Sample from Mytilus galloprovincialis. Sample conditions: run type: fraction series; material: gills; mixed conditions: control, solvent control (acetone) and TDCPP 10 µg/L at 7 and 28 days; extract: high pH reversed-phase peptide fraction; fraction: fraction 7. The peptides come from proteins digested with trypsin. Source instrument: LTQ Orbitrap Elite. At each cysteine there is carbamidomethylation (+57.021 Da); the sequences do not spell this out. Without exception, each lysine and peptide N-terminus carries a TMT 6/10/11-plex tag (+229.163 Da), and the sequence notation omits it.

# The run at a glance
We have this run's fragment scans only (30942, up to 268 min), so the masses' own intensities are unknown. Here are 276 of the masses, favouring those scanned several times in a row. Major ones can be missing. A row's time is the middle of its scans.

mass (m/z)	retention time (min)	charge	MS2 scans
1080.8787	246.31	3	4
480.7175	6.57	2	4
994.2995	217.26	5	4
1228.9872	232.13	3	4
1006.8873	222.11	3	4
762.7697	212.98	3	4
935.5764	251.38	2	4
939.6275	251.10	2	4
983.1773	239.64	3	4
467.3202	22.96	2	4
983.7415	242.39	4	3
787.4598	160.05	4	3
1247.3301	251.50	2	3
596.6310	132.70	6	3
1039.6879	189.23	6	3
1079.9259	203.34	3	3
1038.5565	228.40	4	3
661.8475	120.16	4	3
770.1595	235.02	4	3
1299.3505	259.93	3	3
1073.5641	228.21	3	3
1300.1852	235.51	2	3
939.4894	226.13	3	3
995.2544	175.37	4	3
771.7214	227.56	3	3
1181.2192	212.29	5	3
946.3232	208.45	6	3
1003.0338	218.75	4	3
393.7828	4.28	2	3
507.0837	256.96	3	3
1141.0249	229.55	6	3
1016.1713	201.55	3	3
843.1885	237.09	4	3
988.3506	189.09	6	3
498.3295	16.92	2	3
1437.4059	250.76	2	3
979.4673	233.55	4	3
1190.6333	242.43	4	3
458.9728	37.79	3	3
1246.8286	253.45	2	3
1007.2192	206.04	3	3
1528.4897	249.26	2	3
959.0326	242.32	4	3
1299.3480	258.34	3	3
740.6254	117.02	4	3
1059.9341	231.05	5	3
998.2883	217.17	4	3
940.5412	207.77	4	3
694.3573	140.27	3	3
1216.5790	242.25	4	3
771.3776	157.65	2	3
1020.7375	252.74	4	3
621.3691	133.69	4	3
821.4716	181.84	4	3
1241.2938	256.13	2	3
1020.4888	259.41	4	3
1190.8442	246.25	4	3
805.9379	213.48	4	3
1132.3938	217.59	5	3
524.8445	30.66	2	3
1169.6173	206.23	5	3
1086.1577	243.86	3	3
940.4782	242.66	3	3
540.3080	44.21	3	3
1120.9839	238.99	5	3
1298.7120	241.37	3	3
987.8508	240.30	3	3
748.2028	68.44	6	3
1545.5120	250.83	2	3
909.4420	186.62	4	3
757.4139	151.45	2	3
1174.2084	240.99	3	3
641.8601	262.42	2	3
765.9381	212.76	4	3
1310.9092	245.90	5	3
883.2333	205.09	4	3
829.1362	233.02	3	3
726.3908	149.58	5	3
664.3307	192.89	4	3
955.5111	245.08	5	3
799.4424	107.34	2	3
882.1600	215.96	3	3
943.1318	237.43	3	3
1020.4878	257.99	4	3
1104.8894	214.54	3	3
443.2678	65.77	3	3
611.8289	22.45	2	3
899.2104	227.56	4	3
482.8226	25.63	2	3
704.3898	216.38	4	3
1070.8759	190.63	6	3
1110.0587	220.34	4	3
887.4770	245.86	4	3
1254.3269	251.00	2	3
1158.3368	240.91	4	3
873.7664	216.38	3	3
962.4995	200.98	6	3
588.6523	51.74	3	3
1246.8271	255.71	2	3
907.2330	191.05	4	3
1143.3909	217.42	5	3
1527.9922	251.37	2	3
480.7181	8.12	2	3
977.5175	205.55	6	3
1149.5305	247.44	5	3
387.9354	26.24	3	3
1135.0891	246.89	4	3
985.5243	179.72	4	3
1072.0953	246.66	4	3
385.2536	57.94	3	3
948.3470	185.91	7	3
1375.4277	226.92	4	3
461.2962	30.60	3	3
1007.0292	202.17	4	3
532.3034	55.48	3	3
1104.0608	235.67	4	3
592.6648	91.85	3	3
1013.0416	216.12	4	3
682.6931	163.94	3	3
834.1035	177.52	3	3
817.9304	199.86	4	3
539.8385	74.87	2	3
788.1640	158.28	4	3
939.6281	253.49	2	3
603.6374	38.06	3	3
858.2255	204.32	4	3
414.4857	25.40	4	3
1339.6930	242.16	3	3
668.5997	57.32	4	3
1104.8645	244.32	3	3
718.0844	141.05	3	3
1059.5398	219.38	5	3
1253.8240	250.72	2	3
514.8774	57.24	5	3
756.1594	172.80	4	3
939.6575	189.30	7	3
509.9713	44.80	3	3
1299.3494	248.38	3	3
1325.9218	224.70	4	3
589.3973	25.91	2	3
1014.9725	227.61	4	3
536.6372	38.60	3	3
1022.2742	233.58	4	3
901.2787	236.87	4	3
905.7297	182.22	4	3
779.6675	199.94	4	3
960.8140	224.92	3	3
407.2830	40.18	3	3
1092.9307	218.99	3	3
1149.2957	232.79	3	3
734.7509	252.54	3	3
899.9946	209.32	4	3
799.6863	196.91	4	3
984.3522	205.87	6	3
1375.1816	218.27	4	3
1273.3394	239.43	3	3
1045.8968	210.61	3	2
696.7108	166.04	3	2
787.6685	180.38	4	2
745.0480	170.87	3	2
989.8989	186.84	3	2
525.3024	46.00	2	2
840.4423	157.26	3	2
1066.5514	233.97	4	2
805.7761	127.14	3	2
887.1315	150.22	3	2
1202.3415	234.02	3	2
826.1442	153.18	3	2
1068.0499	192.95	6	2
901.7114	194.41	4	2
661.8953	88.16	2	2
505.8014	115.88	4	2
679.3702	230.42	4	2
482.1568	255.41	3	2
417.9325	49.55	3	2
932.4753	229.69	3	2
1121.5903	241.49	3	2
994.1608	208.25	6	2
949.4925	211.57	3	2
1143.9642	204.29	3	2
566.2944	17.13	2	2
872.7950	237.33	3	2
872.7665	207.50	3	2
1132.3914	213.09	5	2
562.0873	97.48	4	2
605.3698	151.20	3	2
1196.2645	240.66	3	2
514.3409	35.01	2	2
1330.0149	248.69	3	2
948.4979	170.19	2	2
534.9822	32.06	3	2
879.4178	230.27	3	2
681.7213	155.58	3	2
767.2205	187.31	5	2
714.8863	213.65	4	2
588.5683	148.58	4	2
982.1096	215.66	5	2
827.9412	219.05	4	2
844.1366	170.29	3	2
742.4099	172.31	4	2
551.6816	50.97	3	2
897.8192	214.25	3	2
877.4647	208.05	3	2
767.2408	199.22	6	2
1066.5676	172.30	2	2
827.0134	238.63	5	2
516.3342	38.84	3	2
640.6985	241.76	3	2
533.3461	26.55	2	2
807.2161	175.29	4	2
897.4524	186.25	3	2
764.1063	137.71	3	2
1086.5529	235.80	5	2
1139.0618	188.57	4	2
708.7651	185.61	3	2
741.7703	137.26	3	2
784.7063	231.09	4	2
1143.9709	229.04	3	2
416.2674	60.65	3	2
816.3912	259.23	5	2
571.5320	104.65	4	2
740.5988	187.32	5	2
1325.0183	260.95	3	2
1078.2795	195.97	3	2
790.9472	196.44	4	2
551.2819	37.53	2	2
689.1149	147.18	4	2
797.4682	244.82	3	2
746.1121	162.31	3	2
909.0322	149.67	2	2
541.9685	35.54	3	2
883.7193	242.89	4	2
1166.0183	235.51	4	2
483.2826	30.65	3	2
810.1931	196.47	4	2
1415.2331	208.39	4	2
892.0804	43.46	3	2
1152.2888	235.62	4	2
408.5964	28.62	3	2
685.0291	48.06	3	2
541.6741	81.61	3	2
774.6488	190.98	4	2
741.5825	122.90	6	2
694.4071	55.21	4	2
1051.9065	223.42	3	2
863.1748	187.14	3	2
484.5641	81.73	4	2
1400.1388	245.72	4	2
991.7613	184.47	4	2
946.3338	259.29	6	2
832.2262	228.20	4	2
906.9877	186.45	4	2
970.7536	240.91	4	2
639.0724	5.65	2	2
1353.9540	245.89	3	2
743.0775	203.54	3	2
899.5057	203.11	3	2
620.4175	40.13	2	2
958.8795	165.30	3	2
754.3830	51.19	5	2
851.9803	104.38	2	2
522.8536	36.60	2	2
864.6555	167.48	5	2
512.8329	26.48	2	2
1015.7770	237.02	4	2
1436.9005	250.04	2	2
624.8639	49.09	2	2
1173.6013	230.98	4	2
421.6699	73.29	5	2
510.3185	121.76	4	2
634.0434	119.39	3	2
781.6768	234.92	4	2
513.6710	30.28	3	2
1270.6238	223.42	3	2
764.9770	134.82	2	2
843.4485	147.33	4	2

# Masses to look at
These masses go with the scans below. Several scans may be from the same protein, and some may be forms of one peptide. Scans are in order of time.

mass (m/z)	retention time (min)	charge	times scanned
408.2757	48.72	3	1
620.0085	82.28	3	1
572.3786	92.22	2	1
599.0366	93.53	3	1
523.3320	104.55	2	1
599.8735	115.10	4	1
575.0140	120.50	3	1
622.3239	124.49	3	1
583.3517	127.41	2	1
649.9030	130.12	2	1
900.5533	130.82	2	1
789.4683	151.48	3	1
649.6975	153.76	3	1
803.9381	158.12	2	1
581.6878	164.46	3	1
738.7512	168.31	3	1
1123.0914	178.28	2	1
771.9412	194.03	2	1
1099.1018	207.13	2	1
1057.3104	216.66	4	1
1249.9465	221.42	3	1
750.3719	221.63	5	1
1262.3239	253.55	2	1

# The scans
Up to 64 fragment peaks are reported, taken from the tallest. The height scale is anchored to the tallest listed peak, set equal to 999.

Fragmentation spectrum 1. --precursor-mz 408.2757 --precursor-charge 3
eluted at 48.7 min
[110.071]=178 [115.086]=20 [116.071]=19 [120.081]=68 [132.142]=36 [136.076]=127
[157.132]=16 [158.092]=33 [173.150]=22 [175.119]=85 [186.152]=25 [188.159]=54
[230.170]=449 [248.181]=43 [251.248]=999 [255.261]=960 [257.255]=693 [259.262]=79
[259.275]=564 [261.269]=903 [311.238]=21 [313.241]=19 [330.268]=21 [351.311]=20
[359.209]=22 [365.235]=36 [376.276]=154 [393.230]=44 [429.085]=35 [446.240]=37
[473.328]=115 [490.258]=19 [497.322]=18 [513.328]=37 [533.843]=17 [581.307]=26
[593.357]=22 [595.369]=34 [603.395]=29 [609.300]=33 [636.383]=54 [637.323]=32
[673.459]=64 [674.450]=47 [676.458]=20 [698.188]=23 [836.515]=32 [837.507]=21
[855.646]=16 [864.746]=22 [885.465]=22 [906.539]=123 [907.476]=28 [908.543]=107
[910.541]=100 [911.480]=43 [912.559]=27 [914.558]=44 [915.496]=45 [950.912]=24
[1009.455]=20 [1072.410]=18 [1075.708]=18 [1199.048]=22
Top hit: unknown

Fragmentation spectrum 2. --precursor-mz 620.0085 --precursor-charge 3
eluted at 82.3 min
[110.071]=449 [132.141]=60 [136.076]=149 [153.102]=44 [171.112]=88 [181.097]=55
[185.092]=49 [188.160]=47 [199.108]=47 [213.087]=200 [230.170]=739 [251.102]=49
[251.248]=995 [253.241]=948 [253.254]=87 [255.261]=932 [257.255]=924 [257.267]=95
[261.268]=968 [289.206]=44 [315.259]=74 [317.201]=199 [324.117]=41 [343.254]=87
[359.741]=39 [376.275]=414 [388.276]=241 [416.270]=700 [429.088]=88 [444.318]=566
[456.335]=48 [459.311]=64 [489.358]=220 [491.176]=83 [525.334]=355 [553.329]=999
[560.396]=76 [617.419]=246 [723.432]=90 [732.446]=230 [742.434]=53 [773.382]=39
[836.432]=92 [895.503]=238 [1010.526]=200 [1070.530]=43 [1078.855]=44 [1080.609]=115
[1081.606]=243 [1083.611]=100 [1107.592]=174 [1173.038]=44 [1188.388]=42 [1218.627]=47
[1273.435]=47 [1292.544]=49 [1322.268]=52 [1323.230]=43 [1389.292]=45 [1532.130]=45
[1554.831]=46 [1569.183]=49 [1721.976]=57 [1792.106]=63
Top hit: SVHPTPDYDGAIK
Match probability: 0.99
Other contenders: -
Identified fragments: b3 (553.33) | tag ion (230.17) | b2 (416.27) | imm. H (110.07) | y1 (376.28) | a3 (525.33) | y4 (617.42) | a2 (388.28) | y6 (895.50) | y5 (732.45) | y2 (489.36) | y7 (1010.53) | b1 (317.20) | y8 (1107.59) | imm. Y (136.08) | int. PDYD (491.18) | y3 (560.40) | a1 (289.21)

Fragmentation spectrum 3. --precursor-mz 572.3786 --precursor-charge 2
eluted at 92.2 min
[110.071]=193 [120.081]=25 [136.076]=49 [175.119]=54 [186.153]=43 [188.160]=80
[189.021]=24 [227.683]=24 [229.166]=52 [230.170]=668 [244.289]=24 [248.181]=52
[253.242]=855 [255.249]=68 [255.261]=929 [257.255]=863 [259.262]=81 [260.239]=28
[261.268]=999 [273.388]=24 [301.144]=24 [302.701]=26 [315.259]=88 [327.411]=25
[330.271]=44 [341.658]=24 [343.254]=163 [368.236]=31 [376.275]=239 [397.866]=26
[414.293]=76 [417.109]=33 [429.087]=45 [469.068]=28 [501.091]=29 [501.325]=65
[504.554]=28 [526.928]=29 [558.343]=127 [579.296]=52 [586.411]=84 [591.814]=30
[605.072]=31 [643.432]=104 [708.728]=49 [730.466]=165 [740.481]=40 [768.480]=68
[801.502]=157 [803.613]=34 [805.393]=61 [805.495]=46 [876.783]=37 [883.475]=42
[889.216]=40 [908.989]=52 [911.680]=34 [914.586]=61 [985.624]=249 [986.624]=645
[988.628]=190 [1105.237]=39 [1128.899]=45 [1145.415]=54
Top hit: LASGPLK
Match probability: 0.60
Other contenders: -
Identified fragments: tag ion (230.17) | y1 (376.28) | y5 (730.47) | b1 (343.25) | y6 (801.50) | b4 (558.34) | y4 (643.43) | a1 (315.26) | y3 (586.41) | b2 (414.29) | b6 (768.48) | b3 (501.33) | a6 (740.48)

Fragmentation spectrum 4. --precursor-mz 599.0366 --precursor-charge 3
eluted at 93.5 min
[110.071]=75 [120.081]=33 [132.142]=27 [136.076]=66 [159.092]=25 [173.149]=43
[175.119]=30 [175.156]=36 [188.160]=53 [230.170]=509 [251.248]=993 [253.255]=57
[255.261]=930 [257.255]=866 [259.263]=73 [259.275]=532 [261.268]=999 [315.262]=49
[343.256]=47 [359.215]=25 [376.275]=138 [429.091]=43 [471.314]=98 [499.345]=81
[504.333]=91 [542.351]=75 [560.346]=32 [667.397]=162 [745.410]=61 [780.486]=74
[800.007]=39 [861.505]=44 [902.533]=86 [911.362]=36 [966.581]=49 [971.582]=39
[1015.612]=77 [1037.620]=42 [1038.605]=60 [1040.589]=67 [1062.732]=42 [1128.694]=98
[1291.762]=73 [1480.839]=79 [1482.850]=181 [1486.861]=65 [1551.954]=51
Top hit: EKGELLYQK
Match probability: 0.90
Other contenders: -
Identified fragments: tag ion (230.17) | y3 (667.40) | y1 (376.28) | b6 (1128.69) | y2 (504.33) | b4 (902.53) | b5 (1015.61) | y4 (780.49) | b7 (1291.76) | imm. Y (136.08) | b1 (359.22)

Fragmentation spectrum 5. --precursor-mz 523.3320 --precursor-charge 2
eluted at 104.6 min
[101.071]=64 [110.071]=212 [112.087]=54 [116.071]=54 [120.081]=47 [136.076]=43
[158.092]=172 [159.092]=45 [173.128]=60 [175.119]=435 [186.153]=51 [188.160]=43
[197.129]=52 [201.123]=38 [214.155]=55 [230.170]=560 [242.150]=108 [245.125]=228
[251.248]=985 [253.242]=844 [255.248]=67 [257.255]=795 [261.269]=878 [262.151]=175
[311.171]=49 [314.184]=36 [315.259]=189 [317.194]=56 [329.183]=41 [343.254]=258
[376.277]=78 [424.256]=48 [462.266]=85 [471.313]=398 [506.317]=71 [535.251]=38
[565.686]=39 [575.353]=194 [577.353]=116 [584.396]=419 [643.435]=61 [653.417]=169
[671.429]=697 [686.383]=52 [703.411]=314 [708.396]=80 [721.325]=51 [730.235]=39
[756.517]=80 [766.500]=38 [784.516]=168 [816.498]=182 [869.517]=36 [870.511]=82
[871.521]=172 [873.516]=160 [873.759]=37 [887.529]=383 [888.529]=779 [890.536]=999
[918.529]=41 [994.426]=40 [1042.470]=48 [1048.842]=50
Top hit: LQLSISR
Match probability: 0.90
Other contenders: -
Identified fragments: b4 (671.43) | tag ion (230.17) | y1 (175.12) | b3 (584.40) | b2 (471.31) | y6 (703.41) | b1 (343.25) | y2-NH3 (245.13) | y5 (575.35) | a1 (315.26) | y2 (262.15) | y1-NH3 (158.09) | b4-H2O (653.42) | b5 (784.52) | y4 (462.27) | a5 (756.52) | imm. Q (101.07) | a4 (643.44) | imm. R-NH3 (112.09) | y6-NH3 (686.38) | int. QLS-H2O (311.17) | int. QLS (329.18) | b5-H2O (766.50)

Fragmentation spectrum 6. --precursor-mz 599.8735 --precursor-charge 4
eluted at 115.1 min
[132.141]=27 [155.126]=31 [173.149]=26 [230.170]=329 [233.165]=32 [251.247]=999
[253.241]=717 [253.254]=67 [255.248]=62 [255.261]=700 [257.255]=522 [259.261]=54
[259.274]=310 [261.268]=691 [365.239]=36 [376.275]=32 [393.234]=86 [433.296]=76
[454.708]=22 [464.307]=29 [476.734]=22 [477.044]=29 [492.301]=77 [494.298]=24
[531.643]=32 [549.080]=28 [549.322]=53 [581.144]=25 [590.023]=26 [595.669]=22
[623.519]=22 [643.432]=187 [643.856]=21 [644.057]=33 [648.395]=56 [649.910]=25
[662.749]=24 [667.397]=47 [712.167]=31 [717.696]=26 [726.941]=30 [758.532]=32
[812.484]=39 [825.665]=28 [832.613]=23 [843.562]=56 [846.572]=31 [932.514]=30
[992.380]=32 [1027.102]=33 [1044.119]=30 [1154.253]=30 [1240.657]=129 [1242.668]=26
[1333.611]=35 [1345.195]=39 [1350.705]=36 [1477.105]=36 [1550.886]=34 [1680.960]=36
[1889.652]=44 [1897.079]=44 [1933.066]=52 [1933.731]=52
Top hit: YVGVFKEDKPLGK
Match probability: 0.90
Other contenders: -
Identified fragments: tag ion (230.17) | y4 (643.43) | b1 (393.23) | b2 (492.30) | y2 (433.30) | b4 (648.40) | b3 (549.32) | a1 (365.24) | y1 (376.28) | a2 (464.31)

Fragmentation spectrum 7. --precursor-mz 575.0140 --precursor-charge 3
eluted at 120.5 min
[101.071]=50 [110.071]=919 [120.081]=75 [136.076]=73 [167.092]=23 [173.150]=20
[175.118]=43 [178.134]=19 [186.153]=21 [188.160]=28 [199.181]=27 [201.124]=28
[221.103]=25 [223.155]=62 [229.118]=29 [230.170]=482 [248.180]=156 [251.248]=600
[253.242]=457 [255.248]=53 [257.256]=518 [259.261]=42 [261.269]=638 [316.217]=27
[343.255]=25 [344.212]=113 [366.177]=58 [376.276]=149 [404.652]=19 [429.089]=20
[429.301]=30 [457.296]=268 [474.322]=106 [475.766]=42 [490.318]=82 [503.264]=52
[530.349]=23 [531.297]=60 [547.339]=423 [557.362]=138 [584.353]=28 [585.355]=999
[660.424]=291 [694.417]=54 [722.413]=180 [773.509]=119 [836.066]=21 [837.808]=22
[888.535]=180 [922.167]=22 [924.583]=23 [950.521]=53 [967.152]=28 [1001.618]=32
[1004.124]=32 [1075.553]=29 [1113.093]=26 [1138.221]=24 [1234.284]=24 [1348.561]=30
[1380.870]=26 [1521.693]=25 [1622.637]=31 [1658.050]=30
Top hit: NLQHLDLLGNK
Match probability: 0.99
Other contenders: -
Identified fragments: b3 (585.36) | imm. H (110.07) | tag ion (230.17) | y3 (547.34) | y4 (660.42) | b2 (457.30) | y6 (888.54) | b4 (722.41) | y1 (376.28) | a3 (557.36) | y5 (773.51) | b1 (344.21) | y2 (490.32) | int. HLD (366.18) | a4 (694.42) | b6 (950.52) | imm. Q (101.07) | b6++ (475.77) | y7 (1001.62) | a2 (429.30) | int. LD (229.12) | int. LD-CO (201.12) | a1 (316.22)

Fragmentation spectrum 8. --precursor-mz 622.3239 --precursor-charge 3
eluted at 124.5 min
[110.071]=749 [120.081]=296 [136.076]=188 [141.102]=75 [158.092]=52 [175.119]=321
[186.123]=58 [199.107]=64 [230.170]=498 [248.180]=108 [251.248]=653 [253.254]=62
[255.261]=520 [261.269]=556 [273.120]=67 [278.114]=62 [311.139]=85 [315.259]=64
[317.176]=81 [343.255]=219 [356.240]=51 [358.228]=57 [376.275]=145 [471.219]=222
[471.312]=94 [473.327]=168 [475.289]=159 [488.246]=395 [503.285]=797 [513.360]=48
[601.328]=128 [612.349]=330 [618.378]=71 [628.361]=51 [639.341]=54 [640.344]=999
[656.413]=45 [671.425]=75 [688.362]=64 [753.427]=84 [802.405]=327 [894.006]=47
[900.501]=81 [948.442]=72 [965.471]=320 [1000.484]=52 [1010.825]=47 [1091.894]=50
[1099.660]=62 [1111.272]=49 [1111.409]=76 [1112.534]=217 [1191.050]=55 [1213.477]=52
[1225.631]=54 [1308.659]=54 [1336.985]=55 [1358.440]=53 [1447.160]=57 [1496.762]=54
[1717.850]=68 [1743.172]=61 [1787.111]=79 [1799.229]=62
Top hit: LCHIFYNSIPTDR
Match probability: 0.99
Other contenders: -
Identified fragments: b3 (640.34) | b2 (503.29) | imm. H (110.07) | tag ion (230.17) | y4 (488.25) | a3 (612.35) | y7 (802.41) | y1 (175.12) | y8 (965.47) | imm. F (120.08) | y4-NH3 (471.22) | b1 (343.26) | y9 (1112.53) | imm. Y (136.08) | a2 (475.29) | y5 (601.33) | int. FY (311.14) | b4 (753.43) | b5 (900.50) | y8-NH3 (948.44) | y2-NH3 (273.12) | int. PT (199.11) | y6 (688.36) | a1 (315.26) | int. YN (278.11) | y10 (1225.63) | y1-NH3 (158.09)

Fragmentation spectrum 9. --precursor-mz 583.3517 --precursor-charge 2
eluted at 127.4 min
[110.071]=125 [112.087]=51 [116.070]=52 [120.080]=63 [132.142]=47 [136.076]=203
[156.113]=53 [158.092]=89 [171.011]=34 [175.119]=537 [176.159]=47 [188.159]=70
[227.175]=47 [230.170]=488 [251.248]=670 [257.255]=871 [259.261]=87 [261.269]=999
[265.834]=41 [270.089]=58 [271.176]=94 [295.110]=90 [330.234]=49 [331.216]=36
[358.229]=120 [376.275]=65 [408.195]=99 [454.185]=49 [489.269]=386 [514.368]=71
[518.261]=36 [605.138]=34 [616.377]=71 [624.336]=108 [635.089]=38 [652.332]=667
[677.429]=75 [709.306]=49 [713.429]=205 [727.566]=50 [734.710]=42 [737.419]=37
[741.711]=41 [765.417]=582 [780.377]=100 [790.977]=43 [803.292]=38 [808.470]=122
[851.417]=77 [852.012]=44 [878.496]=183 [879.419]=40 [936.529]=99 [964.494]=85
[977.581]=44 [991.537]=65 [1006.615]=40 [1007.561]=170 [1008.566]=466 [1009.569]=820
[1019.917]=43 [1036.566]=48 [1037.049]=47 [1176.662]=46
Top hit: QMYIILR
Match probability: 0.99
Other contenders: -
Identified fragments: b3 (652.33) | b4 (765.42) | y1 (175.12) | tag ion (230.17) | b2 (489.27) | imm. Y (136.08) | b5 (878.50) | y6 (808.47) | b1 (358.23) | a3 (624.34) | int. MYI (408.20) | y2-NH3 (271.18) | y1-NH3 (158.09) | y5 (677.43) | y4 (514.37) | imm. R-NH3 (112.09) | a1 (330.23) | a4 (737.42)

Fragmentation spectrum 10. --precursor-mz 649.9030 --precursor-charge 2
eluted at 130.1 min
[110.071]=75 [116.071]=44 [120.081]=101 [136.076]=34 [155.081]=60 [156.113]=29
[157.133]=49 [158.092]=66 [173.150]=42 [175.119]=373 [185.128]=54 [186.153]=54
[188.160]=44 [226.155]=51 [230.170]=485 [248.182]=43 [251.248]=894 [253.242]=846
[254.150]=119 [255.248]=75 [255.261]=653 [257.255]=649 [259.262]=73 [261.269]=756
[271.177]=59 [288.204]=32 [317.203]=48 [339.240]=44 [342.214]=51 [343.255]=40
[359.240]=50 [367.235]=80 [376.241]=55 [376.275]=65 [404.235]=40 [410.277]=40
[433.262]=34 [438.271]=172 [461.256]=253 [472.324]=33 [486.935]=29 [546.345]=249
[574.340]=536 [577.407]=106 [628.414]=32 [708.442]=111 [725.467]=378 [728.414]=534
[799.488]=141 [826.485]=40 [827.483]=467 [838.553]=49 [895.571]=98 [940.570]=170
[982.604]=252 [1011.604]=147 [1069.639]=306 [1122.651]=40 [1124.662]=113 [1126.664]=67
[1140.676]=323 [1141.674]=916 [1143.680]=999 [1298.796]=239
Top hit: SSGLPGVLAIR
Match probability: 0.99
Other contenders: -
Identified fragments: b4 (574.34) | b6 (728.41) | tag ion (230.17) | b7 (827.48) | y7 (725.47) | y1 (175.12) | b3 (461.26) | y10 (982.60) | a4 (546.35) | precursor (1298.80) | int. PGVLA (438.27) | b8 (940.57) | b9 (1011.60) | a7 (799.49) | int. PGV (254.15) | y7-NH3 (708.44) | y9 (895.57) | int. LPGV (367.24) | y1-NH3 (158.09) | y2-NH3 (271.18) | a2 (376.24) | y3-NH3 (342.21) | y3 (359.24) | y8 (838.55) | b1 (317.20) | b2 (404.24) | a3 (433.26) | y4 (472.32) | y2 (288.20) | y6 (628.41)

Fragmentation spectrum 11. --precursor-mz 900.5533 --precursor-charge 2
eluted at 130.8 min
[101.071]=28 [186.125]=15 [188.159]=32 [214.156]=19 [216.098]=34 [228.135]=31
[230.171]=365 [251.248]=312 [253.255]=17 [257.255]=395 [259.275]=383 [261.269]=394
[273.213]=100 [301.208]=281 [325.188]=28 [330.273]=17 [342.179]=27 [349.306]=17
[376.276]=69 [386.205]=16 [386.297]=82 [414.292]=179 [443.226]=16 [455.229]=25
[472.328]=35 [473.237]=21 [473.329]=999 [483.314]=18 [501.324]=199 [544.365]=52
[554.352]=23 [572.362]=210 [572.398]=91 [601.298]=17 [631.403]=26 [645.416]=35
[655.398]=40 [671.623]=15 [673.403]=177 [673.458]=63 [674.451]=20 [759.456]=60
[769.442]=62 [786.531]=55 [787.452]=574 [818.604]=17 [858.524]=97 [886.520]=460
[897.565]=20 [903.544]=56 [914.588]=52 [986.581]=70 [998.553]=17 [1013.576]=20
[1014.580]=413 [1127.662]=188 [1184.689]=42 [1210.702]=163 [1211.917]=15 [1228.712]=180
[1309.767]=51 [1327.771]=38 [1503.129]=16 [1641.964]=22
Top hit: AISATNVQITVPK
Match probability: 0.99
Other contenders: -
Identified fragments: y2 (473.33) | b6 (787.45) | b7 (886.52) | b8 (1014.58) | tag ion (230.17) | b1 (301.21) | b4 (572.36) | b3 (501.32) | b9 (1127.66) | b10 (1228.71) | b2 (414.29) | b5 (673.40) | b10-H2O (1210.70) | a1 (273.21) | a7 (858.52) | y3 (572.40) | a2 (386.30) | a8 (986.58) | y1 (376.28) | b6-H2O (769.44) | a6 (759.46) | y5 (786.53) | y6 (914.59) | a4 (544.37) | b11-H2O (1309.77) | b5-H2O (655.40) | b11 (1327.77) | a5 (645.42) | int. TN (216.10) | int. VQ (228.14) | imm. Q (101.07) | int. NVQ (342.18) | b4-H2O (554.35) | y6-NH3 (897.57) | b3-H2O (483.31) | int. ATNV (386.21) | int. TNVQ (443.23)

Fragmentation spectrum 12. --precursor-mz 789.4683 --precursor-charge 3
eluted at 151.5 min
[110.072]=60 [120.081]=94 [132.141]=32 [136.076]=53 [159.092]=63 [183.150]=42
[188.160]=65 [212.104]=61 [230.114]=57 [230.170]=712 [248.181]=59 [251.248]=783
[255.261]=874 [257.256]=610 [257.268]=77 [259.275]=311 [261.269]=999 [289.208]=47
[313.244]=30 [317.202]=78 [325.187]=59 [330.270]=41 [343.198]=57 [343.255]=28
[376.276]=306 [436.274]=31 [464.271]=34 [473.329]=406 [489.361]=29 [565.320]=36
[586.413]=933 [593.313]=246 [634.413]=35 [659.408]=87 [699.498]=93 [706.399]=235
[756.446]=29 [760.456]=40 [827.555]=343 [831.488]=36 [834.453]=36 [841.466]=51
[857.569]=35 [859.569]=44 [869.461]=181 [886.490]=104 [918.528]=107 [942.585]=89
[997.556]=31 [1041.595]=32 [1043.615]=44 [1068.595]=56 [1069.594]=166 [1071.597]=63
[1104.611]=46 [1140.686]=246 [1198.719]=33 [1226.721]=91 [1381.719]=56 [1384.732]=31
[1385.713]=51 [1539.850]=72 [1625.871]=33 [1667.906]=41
Top hit: SFELYKPTN(+0.98)GAIPIK
Match probability: 0.99
Other contenders: -
Identified fragments: y3 (586.41) | tag ion (230.17) | y6 (827.56) | y1 (376.28) | b3 (593.31) | y9 (1140.69) | b4 (706.40) | b5 (869.46) | imm. F (120.08) | y4 (699.50) | b6 (1226.72) | y7 (942.59) | b1 (317.20) | b9 (1539.85) | imm. Y (136.08) | a5 (841.47) | a1 (289.21) | b11 (1667.91) | a3 (565.32) | b11++ (834.45) | int. LYK (634.41) | b2 (464.27) | a6 (1198.72) | a2 (436.27) | y2 (489.36)

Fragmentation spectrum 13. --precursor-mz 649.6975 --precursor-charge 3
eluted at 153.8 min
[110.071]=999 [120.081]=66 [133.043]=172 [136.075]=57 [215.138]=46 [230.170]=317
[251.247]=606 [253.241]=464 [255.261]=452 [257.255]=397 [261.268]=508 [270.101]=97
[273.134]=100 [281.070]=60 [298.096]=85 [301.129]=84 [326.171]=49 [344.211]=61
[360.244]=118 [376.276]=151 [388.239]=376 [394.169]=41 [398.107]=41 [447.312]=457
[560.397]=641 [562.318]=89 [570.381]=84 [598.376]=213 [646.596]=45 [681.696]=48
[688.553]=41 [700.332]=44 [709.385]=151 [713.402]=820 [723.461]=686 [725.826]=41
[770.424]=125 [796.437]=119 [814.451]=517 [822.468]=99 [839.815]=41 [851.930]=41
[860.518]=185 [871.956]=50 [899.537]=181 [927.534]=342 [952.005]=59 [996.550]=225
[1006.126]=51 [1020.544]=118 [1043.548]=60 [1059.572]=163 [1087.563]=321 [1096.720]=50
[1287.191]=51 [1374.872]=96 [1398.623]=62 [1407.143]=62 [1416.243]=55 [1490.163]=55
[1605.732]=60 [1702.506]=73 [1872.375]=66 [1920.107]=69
Top hit: GTPIDTLCHYLAK
Match probability: 0.99
Other contenders: -
Identified fragments: imm. H (110.07) | b5 (713.40) | y4 (723.46) | y3 (560.40) | b6 (814.45) | y2 (447.31) | b2 (388.24) | b7 (927.53) | b8 (1087.56) | tag ion (230.17) | b4 (598.38) | y5 (860.52) | a7 (899.54) | imm. C(cam) (133.04) | a8 (1059.57) | y1 (376.28) | b6-H2O (796.44) | a2 (360.24) | y6 (1020.54) | int. HY-CO (273.13) | int. CH-CO (270.10) | int. CH (298.10) | a4 (570.38) | int. HY (301.13) | imm. Y (136.08) | int. PID (326.17) | int. TL (215.14) | int. PIDTLC (700.33)

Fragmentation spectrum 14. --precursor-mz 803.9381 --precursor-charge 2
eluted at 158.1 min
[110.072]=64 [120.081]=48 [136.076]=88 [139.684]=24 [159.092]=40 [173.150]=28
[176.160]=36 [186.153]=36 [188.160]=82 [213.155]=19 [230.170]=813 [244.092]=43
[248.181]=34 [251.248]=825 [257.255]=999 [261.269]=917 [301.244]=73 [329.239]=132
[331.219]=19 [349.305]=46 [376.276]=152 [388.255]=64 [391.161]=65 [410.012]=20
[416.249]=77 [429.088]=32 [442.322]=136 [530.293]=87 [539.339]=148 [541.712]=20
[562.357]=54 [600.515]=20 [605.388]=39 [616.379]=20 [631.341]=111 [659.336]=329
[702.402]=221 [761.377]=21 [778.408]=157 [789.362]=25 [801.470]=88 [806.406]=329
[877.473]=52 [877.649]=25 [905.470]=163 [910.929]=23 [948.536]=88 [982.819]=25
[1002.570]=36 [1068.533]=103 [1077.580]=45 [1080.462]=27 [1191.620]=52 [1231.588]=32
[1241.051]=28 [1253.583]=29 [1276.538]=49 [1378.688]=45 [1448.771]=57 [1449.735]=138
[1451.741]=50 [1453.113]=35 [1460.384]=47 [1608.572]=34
Top hit: WNEFVYYK
Match probability: 0.99
Other contenders: -
Identified fragments: tag ion (230.17) | b3 (659.34) | b4 (806.41) | y3 (702.40) | b5 (905.47) | a4 (778.41) | y1 (376.28) | y2 (539.34) | a3 (631.34) | b6 (1068.53) | imm. Y (136.08) | y4 (801.47) | y5 (948.54) | b2 (530.29) | b1 (416.25) | int. NEF (391.16) | a1 (388.26) | y7 (1191.62) | a5 (877.47) | imm. F (120.08) | y6 (1077.58) | imm. W (159.09) | b7 (1231.59)

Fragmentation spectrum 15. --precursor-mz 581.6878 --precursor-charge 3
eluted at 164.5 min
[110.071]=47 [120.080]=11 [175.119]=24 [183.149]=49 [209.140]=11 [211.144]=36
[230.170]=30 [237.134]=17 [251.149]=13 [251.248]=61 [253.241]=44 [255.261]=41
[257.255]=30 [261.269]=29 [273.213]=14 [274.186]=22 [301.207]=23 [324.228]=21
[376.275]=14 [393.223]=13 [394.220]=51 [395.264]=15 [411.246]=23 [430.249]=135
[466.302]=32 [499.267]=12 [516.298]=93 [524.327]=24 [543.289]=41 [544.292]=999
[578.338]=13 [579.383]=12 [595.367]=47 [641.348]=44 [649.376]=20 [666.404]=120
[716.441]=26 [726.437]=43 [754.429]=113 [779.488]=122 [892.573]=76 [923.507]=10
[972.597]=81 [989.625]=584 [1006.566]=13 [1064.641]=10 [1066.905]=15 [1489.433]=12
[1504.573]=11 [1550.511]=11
Top hit: no reliable match

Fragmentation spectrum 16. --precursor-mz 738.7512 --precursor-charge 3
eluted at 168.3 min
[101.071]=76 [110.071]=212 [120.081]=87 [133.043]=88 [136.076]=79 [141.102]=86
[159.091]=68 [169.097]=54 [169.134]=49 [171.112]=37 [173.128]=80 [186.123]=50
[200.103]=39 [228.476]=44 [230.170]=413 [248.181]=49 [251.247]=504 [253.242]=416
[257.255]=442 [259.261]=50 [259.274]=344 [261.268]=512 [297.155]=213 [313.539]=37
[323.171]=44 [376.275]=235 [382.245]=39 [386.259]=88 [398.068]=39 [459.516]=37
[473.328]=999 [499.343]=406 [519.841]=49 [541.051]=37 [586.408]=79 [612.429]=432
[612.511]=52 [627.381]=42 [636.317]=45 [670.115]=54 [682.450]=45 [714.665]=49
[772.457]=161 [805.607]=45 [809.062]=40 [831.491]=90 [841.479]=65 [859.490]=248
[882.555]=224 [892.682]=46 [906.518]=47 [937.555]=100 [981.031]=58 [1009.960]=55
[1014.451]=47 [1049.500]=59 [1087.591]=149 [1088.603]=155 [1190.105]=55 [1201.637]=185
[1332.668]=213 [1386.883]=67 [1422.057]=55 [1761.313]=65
Top hit: GVLICSIDNMPAQIPK
Match probability: 0.99
Other contenders: -
Identified fragments: y2 (473.33) | b4 (612.43) | tag ion (230.17) | b3 (499.34) | b6 (859.49) | y1 (376.28) | y6 (882.56) | int. PAQ (297.16) | b10 (1332.67) | b9 (1201.64) | b5 (772.46) | b8 isotope (1088.60) | b8 (1087.59) | a6 (831.49) | imm. C(cam) (133.04) | b2 (386.26) | y3 (586.41) | imm. Q (101.07) | b6-H2O (841.48)

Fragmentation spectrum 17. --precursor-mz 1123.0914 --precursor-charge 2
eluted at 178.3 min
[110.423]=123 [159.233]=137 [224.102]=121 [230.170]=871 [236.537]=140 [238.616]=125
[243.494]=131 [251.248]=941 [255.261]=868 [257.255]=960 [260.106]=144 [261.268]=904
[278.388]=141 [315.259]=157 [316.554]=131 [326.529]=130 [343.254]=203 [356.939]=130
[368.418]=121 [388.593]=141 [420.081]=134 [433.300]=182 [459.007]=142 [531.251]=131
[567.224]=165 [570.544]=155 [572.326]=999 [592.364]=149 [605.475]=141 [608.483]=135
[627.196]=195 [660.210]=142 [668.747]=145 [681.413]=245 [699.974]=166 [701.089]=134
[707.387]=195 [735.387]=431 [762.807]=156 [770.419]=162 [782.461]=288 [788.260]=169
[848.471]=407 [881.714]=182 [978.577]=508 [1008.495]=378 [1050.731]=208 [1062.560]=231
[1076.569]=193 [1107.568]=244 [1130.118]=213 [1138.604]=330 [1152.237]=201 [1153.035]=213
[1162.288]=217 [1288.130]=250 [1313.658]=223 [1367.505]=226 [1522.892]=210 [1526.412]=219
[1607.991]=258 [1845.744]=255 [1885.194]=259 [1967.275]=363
Top hit: INDYLCVCPVTFTGK
Match probability: 0.99
Other contenders: -
Identified fragments: b3 (572.33) | tag ion (230.17) | y7 (978.58) | b4 (735.39) | b5 (848.47) | b6 (1008.50) | y8 (1138.60) | y5 (782.46) | y4 (681.41) | b7 (1107.57) | b1 (343.25) | a4 (707.39) | y2 (433.30) | a1 (315.26)

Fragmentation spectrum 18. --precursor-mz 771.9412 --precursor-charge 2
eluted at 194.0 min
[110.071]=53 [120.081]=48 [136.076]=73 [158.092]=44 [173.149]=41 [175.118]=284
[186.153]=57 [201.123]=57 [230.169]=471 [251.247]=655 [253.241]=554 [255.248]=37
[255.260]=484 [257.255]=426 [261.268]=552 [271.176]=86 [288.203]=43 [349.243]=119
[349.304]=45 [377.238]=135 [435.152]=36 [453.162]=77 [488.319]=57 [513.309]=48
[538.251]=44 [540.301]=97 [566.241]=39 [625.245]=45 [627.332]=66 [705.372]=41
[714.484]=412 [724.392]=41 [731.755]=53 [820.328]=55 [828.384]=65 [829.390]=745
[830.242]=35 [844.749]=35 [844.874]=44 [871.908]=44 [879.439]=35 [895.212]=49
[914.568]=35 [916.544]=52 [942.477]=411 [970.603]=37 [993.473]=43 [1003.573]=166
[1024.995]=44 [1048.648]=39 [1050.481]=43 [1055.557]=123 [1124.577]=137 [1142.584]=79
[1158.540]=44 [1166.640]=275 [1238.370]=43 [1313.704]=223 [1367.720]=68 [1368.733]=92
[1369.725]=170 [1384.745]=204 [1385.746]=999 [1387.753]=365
Top hit: FYSSDIISLLR
Match probability: 0.99
Other contenders: -
Identified fragments: b5 (829.39) | tag ion (230.17) | y6 (714.48) | b6 (942.48) | y1 (175.12) | y10 (1166.64) | y9 (1003.57) | b8-H2O (1124.58) | b1 (377.24) | b7 (1055.56) | a1 (349.24) | b2 (540.30) | y2-NH3 (271.18) | b8 (1142.58) | int. YSSD (453.16) | imm. Y (136.08) | b3 (627.33) | y4 (488.32) | y8 (916.54) | imm. F (120.08) | y1-NH3 (158.09) | y2 (288.20)

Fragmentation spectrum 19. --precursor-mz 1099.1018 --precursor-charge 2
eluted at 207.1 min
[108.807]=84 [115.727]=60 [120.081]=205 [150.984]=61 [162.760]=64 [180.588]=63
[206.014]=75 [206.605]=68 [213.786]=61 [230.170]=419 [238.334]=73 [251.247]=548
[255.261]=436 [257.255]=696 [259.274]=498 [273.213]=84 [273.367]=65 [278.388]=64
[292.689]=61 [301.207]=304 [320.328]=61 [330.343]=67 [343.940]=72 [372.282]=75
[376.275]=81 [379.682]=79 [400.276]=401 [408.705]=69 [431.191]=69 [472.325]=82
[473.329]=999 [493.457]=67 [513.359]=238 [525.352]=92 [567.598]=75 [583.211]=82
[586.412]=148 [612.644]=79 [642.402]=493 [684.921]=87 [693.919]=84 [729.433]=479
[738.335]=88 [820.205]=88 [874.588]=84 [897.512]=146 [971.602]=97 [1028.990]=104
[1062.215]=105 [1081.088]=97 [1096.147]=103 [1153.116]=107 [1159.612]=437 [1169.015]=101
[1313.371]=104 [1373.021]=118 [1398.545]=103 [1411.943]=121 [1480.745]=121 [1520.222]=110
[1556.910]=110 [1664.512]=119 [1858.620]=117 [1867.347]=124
Top hit: AVLESPAFDFSSMIPK
Match probability: 0.99
Other contenders: -
Identified fragments: y2 (473.33) | b4 (642.40) | b5 (729.43) | b9 (1159.61) | tag ion (230.17) | b2 (400.28) | b1 (301.21) | b3 (513.36) | imm. F (120.08) | y3 (586.41) | b12 (1480.75) | a1 (273.21) | y1 (376.28) | a2 (372.28) | int. PAFD (431.19)

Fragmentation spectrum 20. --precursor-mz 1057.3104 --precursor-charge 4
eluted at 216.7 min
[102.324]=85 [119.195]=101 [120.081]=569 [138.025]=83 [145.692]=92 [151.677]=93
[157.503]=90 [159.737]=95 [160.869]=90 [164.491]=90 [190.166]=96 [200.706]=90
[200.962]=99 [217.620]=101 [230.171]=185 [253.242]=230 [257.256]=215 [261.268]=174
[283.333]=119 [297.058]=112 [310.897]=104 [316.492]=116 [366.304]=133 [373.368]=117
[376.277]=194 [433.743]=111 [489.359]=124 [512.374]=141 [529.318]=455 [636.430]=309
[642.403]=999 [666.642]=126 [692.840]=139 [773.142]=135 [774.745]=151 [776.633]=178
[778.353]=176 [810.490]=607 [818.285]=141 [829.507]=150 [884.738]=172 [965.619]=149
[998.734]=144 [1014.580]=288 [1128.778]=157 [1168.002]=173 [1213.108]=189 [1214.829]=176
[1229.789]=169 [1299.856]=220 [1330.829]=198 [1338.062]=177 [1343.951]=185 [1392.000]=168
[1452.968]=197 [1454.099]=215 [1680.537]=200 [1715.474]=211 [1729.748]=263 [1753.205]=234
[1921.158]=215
Top hit: ELGIPAFGFSPMNNTPILLHDHNEFLNENVFLK
Match probability: 0.60
Other contenders: -
Identified fragments: b4 (642.40) | b6 (810.49) | imm. F (120.08) | b3 (529.32) | y3 (636.43) | b8 (1014.58) | y1 (376.28) | tag ion (230.17) | y2 (489.36)

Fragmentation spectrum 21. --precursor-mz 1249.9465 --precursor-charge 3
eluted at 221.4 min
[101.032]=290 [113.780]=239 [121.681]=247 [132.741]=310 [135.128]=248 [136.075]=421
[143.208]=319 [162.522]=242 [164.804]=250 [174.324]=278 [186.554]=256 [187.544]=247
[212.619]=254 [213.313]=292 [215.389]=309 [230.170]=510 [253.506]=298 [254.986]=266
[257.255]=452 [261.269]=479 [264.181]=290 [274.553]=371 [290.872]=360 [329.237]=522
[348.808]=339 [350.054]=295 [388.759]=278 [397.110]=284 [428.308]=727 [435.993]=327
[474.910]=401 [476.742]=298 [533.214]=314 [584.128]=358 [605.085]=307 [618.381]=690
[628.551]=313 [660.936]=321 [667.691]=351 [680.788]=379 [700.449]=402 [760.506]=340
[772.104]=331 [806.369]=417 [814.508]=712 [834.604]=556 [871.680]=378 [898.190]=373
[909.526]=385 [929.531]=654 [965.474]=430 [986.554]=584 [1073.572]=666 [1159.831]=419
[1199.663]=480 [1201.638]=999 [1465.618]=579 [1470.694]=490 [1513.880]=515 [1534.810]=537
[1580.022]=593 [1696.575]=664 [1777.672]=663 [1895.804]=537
Top hit: VVICLDGSQYAEDAYNWYVQNFHQAGNK
Match probability: 0.90
Other contenders: -
Identified fragments: b9 (1201.64) | b2 (428.31) | b5 (814.51) | y4 (618.38) | b8 (1073.57) | b6 (929.53) | b7 (986.55) | y11 (1534.81) | b1 (329.24) | tag ion (230.17) | imm. Y (136.08)

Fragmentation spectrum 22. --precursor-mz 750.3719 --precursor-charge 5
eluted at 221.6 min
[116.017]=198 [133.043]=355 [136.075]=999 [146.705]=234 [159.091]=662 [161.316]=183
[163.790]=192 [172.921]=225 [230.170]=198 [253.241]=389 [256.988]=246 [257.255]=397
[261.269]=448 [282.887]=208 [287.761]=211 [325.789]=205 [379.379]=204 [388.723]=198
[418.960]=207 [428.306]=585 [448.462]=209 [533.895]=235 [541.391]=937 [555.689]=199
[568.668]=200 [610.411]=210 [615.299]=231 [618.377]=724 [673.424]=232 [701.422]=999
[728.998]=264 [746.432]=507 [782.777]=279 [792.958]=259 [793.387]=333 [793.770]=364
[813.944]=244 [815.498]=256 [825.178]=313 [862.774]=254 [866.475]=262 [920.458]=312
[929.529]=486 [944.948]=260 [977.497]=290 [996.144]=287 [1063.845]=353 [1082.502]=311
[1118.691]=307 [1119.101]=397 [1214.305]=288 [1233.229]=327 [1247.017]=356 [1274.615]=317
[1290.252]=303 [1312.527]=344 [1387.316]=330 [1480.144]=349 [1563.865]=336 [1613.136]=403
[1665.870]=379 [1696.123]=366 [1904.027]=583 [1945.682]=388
Same neutral mass as scan 21, in a different charge state and at about the same time. Shared peaks include scan 21's b2, b6 and y4.
Top hit: VVICLDGSQYAEDAYNWYVQNFHQAGNK
Match probability: 0.60
Other contenders: -
Identified fragments: imm. Y (136.08) | b4 (701.42) | b3 (541.39) | y4 (618.38) | imm. W (159.09) | b2 (428.31) | y5 (746.43) | b6 (929.53) | imm. C(cam) (133.04) | y6-NH3 (866.48) | a4 (673.42) | tag ion (230.17)

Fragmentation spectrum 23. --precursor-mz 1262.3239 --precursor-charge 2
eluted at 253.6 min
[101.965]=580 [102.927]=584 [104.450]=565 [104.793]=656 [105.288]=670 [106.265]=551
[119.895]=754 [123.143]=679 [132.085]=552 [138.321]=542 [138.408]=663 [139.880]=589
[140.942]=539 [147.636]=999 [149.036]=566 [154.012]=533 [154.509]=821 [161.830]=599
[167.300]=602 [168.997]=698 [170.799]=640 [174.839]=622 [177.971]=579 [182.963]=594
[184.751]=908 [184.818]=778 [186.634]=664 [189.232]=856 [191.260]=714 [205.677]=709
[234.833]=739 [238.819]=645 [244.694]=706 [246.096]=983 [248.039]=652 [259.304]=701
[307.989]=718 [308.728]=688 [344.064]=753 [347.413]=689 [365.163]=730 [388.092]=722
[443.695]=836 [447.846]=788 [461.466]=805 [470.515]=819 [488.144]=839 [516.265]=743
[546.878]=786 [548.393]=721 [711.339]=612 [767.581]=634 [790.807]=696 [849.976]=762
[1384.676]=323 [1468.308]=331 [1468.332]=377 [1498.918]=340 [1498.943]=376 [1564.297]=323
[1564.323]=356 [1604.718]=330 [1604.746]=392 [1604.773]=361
Top hit: none found

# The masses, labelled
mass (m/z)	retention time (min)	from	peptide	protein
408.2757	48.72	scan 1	unknown	-
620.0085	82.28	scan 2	SVHPTPDYDGAIK	N-acyl-aliphatic-L-amino acid amidohydrolase (A0A8B6CSM8)
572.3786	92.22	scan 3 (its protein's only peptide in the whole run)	LASGPLK (uncertain)	RRM domain-containing protein (A0A8B6GAC0), if the peptide is right (rests on one peptide)
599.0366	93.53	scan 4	EKGELLYQK	Cilia- and flagella-associated protein 161 (A0A8B6F3H7)
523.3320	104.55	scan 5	LQLSISR	Cilia- and flagella-associated protein 161 (A0A8B6F3H7)
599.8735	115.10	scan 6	YVGVFKEDKPLGK	Radial spoke head 1 homolog (A0A8B6D4J4)
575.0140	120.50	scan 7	NLQHLDLLGNK	Leucine-rich repeat-containing protein 59 (A0A8B6ELV7)
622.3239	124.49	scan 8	LCHIFYNSIPTDR	Uncharacterized protein (A0A8B6HRU8)
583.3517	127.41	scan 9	QMYIILR	Uncharacterized protein (A0A8B6HRU8)
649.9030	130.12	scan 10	SSGLPGVLAIR	Alpha-aminoadipic semialdehyde synthase (A0A8B6BGG4)
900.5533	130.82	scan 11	AISATNVQITVPK	Uncharacterized protein (A0A8B6HRU8)
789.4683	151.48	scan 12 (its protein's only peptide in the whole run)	SFELYKPTN(+0.98)GAIPIK	EF-hand domain-containing protein (A0A8B6EPJ8) (rests on one peptide)
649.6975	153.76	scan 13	GTPIDTLCHYLAK	Alpha-aminoadipic semialdehyde synthase (A0A8B6BGG4)
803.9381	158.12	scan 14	WNEFVYYK	Uncharacterized protein (A0A8B6HRU8)
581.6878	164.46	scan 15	unknown	-
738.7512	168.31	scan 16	GVLICSIDNMPAQIPK	Alpha-aminoadipic semialdehyde synthase (A0A8B6BGG4)
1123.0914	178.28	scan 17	INDYLCVCPVTFTGK	Uncharacterized protein (A0A8B6HRU8)
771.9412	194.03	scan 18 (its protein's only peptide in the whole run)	FYSSDIISLLR	Protein kinase domain-containing protein (A0A8B6G2L4) (rests on one peptide)
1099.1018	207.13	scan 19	AVLESPAFDFSSMIPK	Uncharacterized protein (A0A8B6HRU8)
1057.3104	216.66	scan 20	ELGIPAFGFSPMNNTPILLHDHNEFLNENVFLK (uncertain)	N-acyl-aliphatic-L-amino acid amidohydrolase (A0A8B6CSM8), if the peptide is right
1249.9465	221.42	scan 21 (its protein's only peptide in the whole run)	VVICLDGSQYAEDAYNWYVQNFHQAGNK	UspA domain-containing protein (A0A8B6GM25) (rests on one peptide)
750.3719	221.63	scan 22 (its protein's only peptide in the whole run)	VVICLDGSQYAEDAYNWYVQNFHQAGNK (uncertain)	UspA domain-containing protein (A0A8B6GM25), if the peptide is right (rests on one peptide)
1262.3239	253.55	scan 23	unknown	-

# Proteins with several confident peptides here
- Scans 4 and 5: 2 peptides of Cilia- and flagella-associated protein 161 (MGAL_10B009340, A0A8B6F3H7). These scans cover residues 34-42 and 54-60 of its 293 residues.
- Scans 8, 9, 11, 14, 17 and 19: 6 peptides of Uncharacterized protein (MGAL_10B087800, A0A8B6HRU8). These scans cover residues 428-434, 1823-1837, 2001-2013, 2640-2647, 2891-2903 and 2924-2939 of its 2948 residues.
- Scans 10, 13 and 16: 3 peptides of Alpha-aminoadipic semialdehyde synthase (MGAL_10B066586, A0A8B6BGG4). These scans cover residues 27-37, 403-418 and 830-842 of its 943 residues.